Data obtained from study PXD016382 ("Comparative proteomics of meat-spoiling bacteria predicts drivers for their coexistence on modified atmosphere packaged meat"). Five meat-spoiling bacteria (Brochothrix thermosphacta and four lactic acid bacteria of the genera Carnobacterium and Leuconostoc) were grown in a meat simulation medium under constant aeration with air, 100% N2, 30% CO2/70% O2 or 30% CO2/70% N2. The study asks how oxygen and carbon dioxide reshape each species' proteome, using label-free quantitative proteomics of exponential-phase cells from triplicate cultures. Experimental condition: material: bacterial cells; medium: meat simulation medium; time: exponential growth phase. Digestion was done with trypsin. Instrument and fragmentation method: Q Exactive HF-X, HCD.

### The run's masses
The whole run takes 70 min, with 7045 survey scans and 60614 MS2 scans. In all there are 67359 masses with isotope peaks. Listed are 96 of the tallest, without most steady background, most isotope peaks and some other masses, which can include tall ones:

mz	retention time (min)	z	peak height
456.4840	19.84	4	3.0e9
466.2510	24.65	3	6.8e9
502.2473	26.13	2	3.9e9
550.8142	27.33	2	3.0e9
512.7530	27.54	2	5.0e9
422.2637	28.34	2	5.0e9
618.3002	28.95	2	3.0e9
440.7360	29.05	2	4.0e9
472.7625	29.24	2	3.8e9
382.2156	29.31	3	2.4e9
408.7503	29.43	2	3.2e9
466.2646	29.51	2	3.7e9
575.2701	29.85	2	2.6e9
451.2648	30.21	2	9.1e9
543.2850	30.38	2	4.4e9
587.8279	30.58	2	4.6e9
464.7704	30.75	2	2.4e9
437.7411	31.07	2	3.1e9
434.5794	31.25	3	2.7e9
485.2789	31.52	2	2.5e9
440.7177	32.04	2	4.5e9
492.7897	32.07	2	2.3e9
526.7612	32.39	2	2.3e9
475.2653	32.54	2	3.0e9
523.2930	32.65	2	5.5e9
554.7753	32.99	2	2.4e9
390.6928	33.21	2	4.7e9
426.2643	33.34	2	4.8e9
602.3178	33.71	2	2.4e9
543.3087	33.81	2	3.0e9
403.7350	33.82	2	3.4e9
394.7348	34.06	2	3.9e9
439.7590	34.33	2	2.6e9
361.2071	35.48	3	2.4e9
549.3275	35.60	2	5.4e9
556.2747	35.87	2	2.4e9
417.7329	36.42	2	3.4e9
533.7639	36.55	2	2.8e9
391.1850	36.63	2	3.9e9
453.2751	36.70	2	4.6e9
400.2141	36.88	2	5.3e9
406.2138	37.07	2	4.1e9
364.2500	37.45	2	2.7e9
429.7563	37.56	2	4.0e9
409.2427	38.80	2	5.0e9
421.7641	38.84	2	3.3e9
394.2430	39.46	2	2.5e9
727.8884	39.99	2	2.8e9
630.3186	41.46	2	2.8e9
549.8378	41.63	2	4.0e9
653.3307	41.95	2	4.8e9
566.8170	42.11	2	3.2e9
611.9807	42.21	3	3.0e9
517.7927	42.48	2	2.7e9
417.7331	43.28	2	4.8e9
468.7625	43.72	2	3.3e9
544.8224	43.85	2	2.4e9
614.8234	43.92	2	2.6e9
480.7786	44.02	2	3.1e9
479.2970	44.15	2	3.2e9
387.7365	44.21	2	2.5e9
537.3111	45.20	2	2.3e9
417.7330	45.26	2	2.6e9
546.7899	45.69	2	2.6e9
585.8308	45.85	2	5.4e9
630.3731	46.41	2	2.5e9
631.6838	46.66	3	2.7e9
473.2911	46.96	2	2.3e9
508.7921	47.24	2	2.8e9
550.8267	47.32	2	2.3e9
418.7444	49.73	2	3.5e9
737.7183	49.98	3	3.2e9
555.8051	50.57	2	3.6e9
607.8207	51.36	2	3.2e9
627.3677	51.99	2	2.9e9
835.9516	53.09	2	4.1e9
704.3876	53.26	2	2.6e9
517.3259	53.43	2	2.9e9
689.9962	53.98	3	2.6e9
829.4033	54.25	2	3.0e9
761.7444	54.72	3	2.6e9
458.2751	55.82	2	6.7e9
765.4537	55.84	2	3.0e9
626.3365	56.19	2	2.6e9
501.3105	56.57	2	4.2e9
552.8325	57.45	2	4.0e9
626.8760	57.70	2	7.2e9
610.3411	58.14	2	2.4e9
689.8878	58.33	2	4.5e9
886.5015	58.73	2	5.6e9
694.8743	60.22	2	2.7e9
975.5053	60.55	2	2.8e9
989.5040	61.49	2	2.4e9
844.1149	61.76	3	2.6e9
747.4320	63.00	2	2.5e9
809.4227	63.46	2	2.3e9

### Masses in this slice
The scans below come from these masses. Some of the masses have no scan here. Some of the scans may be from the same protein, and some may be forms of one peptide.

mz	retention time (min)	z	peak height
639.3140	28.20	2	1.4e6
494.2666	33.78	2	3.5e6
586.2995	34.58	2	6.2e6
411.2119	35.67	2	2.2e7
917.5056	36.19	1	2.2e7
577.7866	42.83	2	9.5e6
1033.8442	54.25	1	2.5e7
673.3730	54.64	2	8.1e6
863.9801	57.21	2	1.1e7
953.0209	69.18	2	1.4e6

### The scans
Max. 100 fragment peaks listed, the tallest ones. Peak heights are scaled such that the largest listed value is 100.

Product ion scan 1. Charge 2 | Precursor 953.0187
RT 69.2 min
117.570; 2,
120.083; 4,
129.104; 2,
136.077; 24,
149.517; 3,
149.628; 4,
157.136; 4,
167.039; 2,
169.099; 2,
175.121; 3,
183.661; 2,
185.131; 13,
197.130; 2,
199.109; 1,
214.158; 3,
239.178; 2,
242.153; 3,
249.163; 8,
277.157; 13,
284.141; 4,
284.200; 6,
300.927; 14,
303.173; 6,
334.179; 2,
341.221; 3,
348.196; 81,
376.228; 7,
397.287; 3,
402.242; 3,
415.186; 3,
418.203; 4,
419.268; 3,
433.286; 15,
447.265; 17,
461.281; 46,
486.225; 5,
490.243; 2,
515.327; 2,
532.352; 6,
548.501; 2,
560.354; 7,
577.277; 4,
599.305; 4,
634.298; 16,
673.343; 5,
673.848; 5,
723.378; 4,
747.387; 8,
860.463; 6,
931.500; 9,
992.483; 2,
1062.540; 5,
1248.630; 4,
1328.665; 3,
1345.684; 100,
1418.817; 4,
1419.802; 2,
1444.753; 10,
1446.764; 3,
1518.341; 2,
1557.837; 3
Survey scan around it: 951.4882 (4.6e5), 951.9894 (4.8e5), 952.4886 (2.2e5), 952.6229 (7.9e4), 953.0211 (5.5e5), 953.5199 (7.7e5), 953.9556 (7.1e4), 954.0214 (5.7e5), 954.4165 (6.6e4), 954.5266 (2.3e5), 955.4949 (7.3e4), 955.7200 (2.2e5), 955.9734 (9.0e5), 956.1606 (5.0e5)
Interpreted peaks: {"175.121": "y1", "490.243": "y4", "577.277": "y5", "634.298": "y6", "747.387": "y7", "860.463": "y8", "931.500": "y9", "1062.540": "y10", "1248.630": "y11", "1345.684": "y12", "673.343": "y12++", "1444.753": "y13", "1557.837": "y14", "185.131": "b2", "348.196": "b3", "461.281": "b4", "560.354": "b5", "1328.665": "y12-NH3", "157.136": "a2", "433.286": "a4", "532.352": "a5", "197.130": "int(VP)", "249.163": "int(IY-CO)", "277.157": "int(IY)", "284.141": "int(PW)", "284.200": "int(LLG)", "376.228": "int(YIV)", "415.186": "int(PWM)", "486.225": "int(PWMA)", "599.305": "int(PWMAL)", "136.077": "Imm-Y", "673.848": "y12++ 13C"}
Ranking:
* AIYIVPWMALLGSNSNR [0.99]

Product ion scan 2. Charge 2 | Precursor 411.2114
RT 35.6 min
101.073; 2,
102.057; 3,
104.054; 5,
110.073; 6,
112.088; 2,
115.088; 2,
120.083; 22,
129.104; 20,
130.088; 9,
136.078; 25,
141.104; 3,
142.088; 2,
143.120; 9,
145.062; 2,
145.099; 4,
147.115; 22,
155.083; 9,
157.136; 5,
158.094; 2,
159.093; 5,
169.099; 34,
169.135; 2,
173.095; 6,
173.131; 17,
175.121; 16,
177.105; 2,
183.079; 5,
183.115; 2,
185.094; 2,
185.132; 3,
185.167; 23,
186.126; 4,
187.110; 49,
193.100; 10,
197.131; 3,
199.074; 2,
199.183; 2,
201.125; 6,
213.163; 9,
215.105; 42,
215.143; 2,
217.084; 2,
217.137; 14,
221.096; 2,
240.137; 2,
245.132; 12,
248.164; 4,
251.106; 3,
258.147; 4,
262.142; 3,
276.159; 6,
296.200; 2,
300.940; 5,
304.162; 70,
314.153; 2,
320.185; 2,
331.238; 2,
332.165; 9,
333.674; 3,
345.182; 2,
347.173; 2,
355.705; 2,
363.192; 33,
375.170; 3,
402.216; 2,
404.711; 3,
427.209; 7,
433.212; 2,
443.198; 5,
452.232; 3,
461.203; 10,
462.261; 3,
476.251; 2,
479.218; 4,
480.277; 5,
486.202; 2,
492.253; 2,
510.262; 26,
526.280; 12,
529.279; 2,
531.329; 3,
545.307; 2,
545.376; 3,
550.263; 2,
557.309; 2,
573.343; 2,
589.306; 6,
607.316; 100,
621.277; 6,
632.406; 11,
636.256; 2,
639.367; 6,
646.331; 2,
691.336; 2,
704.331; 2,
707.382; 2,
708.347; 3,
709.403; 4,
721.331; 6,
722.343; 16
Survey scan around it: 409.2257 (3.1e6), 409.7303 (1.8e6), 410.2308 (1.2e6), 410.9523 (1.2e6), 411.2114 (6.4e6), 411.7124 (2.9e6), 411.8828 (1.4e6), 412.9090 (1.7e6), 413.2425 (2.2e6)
Interpreted peaks: {"147.115": "y1", "276.159": "y2", "363.192": "y3", "510.262": "y4", "607.316": "y5", "304.162": "y5++", "722.343": "y6", "215.105": "b2", "129.104": "y1-H2O", "130.088": "y1-NH3", "258.147": "y2-H2O", "345.182": "y3-H2O", "492.253": "y4-H2O", "589.306": "y5-H2O", "704.331": "y6-H2O", "187.110": "a2", "199.074": "int(SE-H2O)", "217.084": "int(SE)", "217.137": "int(PF-CO)", "245.132": "int(PF)", "314.153": "int(PFS-H2O)", "332.165": "int(PFS)", "102.057": "Imm-E", "120.083": "Imm-F"}
Ranking:
* VDPFSEK [0.99]

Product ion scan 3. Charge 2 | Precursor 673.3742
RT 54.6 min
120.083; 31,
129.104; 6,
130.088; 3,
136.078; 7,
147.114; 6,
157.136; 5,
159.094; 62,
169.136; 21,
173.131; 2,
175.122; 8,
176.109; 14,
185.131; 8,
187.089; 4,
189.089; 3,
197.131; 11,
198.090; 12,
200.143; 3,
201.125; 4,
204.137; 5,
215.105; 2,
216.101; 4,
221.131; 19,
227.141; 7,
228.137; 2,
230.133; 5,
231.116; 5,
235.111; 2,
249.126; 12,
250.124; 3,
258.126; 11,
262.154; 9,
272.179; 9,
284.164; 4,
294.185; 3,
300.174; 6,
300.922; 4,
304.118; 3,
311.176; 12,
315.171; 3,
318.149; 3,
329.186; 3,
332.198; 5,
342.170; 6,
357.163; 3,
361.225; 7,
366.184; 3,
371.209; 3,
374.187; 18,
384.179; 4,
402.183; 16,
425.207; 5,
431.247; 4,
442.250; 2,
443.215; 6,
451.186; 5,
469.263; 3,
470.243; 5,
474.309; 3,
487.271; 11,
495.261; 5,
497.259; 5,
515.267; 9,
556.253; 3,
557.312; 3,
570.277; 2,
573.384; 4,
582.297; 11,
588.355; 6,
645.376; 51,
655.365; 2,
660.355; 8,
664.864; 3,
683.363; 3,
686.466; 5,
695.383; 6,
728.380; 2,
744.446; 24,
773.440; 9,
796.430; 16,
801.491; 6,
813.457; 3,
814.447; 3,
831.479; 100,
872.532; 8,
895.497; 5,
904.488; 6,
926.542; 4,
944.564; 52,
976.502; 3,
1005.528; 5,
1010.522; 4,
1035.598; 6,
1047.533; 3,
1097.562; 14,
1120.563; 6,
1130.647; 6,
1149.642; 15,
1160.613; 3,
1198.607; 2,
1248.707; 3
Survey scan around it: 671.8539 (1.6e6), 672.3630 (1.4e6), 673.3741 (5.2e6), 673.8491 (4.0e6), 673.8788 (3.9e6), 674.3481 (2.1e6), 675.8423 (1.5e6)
Interpreted peaks: {"175.122": "y1", "262.154": "y2", "361.225": "y3", "474.309": "y4", "588.355": "y5", "645.376": "y6", "744.446": "y7", "831.479": "y8", "944.564": "y9", "1130.647": "y10", "216.101": "b3", "402.183": "b4", "515.267": "b5", "814.447": "y8-NH3", "557.312": "y10-NH3++", "198.090": "b3-H2O", "497.259": "b5-H2O", "683.363": "b7-H2O", "374.187": "a4", "487.271": "a5", "664.864": "precursor-NH3++", "173.131": "int(LS-CO)", "200.143": "int(NI-CO)", "201.125": "int(LS)", "228.137": "int(NI)", "230.133": "int(AW-CO)", "258.126": "int(AW)", "272.179": "int(WL-CO)", "300.174": "int(WL)", "159.094": "Imm-W"}
Ranking:
* GSAWLSVGNIVSR [0.99]
Another precursor seems to contribute: FTSDVTLSYQGK (2+, m/z 673.34): y1 147.114, y2 204.137, b2 249.126, y3 332.198, b4 451.186, y4 495.261, y5 582.297, y6 695.383, y7 796.430, y8 895.497, y9 1010.522, y10 1097.562, y11 1198.607

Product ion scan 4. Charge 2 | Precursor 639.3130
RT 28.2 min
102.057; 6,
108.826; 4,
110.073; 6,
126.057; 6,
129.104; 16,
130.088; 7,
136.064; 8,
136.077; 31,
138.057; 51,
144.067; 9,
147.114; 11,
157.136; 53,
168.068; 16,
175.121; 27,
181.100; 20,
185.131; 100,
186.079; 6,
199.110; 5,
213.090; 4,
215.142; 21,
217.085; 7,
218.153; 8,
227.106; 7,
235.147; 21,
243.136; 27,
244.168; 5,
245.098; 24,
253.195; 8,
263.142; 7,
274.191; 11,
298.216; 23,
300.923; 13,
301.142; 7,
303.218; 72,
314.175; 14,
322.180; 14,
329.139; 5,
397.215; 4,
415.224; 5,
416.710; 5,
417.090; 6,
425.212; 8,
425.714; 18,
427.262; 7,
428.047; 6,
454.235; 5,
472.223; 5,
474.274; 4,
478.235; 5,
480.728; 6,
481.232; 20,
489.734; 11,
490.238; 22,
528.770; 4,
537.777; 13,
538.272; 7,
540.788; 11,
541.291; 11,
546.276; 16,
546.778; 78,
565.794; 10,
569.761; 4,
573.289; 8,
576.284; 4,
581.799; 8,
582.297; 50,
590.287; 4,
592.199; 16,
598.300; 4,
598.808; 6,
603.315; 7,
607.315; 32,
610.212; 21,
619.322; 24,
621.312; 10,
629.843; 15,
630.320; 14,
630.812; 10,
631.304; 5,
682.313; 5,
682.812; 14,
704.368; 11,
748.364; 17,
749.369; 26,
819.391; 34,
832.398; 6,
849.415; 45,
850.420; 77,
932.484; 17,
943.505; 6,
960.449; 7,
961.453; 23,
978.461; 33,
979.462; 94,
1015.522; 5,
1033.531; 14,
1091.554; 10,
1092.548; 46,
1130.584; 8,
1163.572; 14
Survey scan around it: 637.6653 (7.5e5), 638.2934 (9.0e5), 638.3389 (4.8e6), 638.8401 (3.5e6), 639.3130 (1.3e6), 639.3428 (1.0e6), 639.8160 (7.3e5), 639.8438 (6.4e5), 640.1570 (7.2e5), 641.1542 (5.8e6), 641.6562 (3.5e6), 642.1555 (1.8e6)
Interpreted peaks: {"147.114": "y1", "218.153": "y2", "474.274": "y4", "603.315": "y5", "704.368": "y6", "819.391": "y7", "932.484": "y8", "1033.531": "y9", "1130.584": "y10", "565.794": "y10++", "245.098": "b2", "129.104": "y1-H2O", "130.088": "y1-NH3", "1015.522": "y9-H2O", "181.100": "b2-CH4SO", "607.315": "precursor-CH4SO++", "102.057": "Imm-E"}
Ranking:
* M(ox)PTLDTEQQAK [0.90]

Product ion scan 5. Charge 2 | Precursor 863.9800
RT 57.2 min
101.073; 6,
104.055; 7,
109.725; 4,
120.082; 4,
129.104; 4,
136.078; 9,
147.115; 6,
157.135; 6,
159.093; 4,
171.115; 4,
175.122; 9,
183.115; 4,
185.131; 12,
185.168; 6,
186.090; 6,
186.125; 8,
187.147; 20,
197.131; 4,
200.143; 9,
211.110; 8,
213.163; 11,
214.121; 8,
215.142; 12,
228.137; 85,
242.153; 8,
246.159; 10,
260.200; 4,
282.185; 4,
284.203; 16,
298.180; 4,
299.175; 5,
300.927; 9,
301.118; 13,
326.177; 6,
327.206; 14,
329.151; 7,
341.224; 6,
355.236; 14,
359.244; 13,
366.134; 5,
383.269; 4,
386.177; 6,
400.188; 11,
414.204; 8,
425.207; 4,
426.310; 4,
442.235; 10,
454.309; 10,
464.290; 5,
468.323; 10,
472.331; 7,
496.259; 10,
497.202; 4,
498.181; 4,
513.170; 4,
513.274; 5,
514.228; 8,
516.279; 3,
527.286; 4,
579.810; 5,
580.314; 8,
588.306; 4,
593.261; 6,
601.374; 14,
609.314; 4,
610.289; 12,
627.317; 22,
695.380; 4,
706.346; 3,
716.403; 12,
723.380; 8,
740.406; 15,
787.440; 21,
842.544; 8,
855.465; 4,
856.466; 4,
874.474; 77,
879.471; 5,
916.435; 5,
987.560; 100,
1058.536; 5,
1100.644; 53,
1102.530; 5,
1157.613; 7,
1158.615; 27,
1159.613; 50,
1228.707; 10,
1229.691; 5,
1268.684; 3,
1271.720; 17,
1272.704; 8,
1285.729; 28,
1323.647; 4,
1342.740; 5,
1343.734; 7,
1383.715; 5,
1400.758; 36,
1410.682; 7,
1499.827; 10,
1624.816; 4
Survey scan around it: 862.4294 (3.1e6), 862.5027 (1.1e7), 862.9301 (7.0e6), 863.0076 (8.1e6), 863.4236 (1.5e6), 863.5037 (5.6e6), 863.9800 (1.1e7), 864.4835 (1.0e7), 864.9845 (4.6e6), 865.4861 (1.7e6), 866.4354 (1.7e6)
Interpreted peaks: {"175.122": "y1", "246.159": "y2", "359.244": "y3", "472.331": "y4", "601.374": "y5", "716.403": "y6", "787.440": "y7", "874.474": "y8", "987.560": "y9", "1100.644": "y10", "1228.707": "y11", "1285.729": "y12", "1400.758": "y13", "1499.827": "y14", "228.137": "b2", "327.206": "b3", "442.235": "b4", "627.317": "b6", "740.406": "b7", "856.466": "y8-H2O", "211.110": "b2-NH3", "425.207": "b4-NH3", "610.289": "b6-NH3", "723.380": "b7-NH3", "200.143": "a2", "855.465": "precursor-NH3++", "157.135": "int(LA-CO)", "185.131": "int(LA)", "186.090": "int(GQ)", "186.125": "int(NV-CO)", "214.121": "int(NV)", "242.153": "int(QI)", "299.175": "int(GQI)", "301.118": "int(DGQ)", "329.151": "int(NVD)", "355.236": "int(QIL)", "400.188": "int(VDGQ)", "414.204": "int(DGQI)", "101.073": "Imm-Q"}
Ranking:
* INVDGQILSADEILAR [0.99]
Another precursor seems to contribute: LVAVALPQGDMALNIAK (2+, m/z 862.50): y1 147.115, b2 213.163, b3 284.203, b4 383.269, b5 454.309, y11 1157.613

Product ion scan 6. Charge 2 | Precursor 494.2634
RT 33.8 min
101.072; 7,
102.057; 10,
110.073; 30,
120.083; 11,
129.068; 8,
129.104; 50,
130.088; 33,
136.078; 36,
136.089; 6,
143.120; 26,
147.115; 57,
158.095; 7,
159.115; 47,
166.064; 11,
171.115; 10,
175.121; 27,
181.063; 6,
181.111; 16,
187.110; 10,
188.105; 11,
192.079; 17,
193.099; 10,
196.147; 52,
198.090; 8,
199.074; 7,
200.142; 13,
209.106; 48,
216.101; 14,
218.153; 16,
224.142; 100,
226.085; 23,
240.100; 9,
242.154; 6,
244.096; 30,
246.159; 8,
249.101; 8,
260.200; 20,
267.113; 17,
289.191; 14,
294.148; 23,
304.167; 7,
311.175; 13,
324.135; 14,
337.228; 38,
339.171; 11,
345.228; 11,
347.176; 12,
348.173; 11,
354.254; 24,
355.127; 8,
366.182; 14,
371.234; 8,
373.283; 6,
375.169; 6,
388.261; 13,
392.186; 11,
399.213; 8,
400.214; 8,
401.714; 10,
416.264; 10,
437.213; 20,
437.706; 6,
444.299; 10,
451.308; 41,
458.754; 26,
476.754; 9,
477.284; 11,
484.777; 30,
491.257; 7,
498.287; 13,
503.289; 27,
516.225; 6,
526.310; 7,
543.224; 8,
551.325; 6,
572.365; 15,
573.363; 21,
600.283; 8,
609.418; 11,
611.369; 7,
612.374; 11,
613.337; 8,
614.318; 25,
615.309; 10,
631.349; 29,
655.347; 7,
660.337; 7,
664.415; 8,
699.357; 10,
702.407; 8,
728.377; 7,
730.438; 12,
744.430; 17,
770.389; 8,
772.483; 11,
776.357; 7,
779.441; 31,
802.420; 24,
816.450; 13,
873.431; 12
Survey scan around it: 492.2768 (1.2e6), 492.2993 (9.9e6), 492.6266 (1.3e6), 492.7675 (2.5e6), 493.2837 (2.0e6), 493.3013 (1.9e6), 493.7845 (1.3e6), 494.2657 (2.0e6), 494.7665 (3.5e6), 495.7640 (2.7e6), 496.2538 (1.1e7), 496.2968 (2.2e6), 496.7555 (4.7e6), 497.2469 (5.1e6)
Interpreted peaks: {"147.115": "y1", "260.200": "y2", "388.261": "y3", "503.289": "y4", "631.349": "y5", "744.430": "y6", "244.096": "b2", "129.104": "y1-H2O", "130.088": "y1-NH3", "371.234": "y3-NH3", "613.337": "y5-H2O", "614.318": "y5-NH3", "226.085": "b2-H2O", "339.171": "b3-H2O", "102.057": "a1", "216.101": "a2", "101.072": "Imm-Q"}
Ranking:
* ENIQDQLK [0.99]
Another precursor seems to contribute: NTYHVILK (2+, m/z 494.29): y3 373.283, b4 516.225, y5 609.418, b6 728.377, y6 772.483

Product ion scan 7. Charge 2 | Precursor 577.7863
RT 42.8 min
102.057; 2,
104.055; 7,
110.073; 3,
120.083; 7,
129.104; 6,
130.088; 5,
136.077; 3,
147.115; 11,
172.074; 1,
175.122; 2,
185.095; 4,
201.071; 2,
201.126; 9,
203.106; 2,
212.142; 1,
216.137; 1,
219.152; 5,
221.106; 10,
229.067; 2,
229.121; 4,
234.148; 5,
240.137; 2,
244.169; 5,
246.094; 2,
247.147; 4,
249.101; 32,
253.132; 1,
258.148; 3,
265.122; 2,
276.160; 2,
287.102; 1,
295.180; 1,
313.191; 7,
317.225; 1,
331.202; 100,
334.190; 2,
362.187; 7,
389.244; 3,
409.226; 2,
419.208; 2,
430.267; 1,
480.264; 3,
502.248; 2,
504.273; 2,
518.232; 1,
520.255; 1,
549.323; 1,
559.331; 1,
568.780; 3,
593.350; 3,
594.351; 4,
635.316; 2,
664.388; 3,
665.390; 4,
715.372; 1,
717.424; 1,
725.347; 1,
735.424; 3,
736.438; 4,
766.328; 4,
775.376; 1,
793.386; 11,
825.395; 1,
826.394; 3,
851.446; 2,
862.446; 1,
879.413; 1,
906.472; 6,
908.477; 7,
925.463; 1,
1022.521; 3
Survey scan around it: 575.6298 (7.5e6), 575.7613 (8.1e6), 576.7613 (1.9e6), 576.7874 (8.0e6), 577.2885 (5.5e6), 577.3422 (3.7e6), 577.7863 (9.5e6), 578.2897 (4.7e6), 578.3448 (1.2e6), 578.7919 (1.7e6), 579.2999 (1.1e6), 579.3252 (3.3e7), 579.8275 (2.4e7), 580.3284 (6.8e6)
Interpreted peaks: {"147.115": "y1", "276.160": "y2", "389.244": "y3", "504.273": "y4", "635.316": "y5", "793.386": "y7", "906.472": "y8", "249.101": "b2", "362.187": "b3", "419.208": "b4", "520.255": "b5", "766.328": "b7", "879.413": "b8", "129.104": "y1-H2O", "130.088": "y1-NH3", "258.148": "y2-H2O", "775.376": "y7-H2O", "502.248": "b5-H2O", "221.106": "a2", "334.190": "a3", "568.780": "precursor-H2O++", "409.226": "int(HLGT)", "102.057": "Imm-E", "104.055": "Imm-M", "110.073": "Imm-H"}
Ranking:
* (pyro)-QHLGTMDLEK [0.99]

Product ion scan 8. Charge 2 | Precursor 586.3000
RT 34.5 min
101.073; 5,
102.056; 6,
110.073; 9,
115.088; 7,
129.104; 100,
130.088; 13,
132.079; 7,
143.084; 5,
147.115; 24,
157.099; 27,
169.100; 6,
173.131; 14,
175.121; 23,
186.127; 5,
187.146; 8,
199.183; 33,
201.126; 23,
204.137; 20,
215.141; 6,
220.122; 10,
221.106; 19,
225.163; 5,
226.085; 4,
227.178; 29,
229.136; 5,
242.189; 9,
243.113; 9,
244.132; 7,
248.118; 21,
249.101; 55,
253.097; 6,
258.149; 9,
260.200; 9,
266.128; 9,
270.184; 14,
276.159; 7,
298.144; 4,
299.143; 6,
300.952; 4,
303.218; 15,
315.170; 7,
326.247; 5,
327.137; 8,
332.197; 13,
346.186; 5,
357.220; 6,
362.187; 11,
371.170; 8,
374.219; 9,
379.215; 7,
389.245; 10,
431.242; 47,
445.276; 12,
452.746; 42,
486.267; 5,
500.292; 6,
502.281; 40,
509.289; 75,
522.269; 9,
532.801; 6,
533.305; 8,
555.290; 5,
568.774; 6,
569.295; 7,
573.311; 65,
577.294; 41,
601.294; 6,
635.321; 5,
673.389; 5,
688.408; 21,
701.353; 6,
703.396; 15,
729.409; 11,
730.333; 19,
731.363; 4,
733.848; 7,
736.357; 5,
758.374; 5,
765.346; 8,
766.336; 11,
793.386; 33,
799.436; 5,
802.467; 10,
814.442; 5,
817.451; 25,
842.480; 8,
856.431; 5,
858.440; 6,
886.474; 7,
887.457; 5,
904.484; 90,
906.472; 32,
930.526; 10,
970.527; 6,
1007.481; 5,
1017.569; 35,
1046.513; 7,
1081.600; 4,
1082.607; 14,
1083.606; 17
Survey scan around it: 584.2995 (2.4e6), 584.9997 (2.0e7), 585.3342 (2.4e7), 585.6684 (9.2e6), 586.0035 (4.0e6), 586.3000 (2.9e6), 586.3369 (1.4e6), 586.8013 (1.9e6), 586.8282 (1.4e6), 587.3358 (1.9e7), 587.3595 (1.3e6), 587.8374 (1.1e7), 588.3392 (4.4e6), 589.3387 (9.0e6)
Compared with scan 7, the neutral mass is about 17.03 Da heavier. Shared peaks include that scan's y1, y2, y3, y5, y7 and y8. Shifted by that mass: scan 7's b2 to 266.128, b3 to 379.215.
Interpreted peaks: {"147.115": "y1", "276.159": "y2", "389.245": "y3", "635.321": "y5", "736.357": "y6", "793.386": "y7", "906.472": "y8", "522.269": "y9++", "266.128": "b2", "379.215": "b3", "129.104": "y1-H2O", "130.088": "y1-NH3", "258.149": "y2-H2O", "486.267": "y4-H2O", "248.118": "b2-H2O", "249.101": "b2-NH3", "362.187": "b3-NH3", "765.346": "b7-H2O", "1007.481": "b9-H2O", "101.073": "a1", "577.294": "precursor-H2O++", "102.056": "Imm-E", "110.073": "Imm-H"}
Ranking:
* QHLGTMDLEK [0.99]
Another precursor seems to contribute: ILVKPAEEGSGVAAGGAAR (3+, m/z 585.00): y1 175.121, b2 227.178, b3 326.247, y4 374.219, y5 431.242, y6 502.281, y9 729.409, b11 1081.600

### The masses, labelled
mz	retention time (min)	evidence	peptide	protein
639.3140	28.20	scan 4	M(ox)PTLDTEQQAK	Polysaccharide biosynthesis protein (A0A9Q3SZW6)
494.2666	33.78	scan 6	ENIQDQLK	Polysaccharide biosynthesis protein (A0A9Q3SZW6)
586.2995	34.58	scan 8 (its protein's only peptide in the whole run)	QHLGTMDLEK	PTS glucose transporter subunit IIA (A0A9Q3SYD2) (rests on one peptide)
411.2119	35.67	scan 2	VDPFSEK	Polysaccharide biosynthesis protein (A0A9Q3SZW6)
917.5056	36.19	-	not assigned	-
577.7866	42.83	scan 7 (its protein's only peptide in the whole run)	(pyro)-QHLGTMDLEK	PTS glucose transporter subunit IIA (A0A9Q3SYD2) (rests on one peptide)
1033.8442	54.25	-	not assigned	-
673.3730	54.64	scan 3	GSAWLSVGNIVSR	Polysaccharide biosynthesis protein (A0A9Q3SZW6)
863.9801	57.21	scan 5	INVDGQILSADEILAR	Polysaccharide biosynthesis protein (A0A9Q3SZW6)
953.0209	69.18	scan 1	AIYIVPWMALLGSNSNR	Polysaccharide biosynthesis protein (A0A9Q3SZW6)

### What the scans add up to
- Scans 1, 2, 3, 4, 5 and 6: 6 peptides of Polysaccharide biosynthesis protein (KIJ12_08310, A0A9Q3SZW6). These scans cover residues 20-35, 89-106, 116-128, 132-148 and 428-435 of its 645 residues.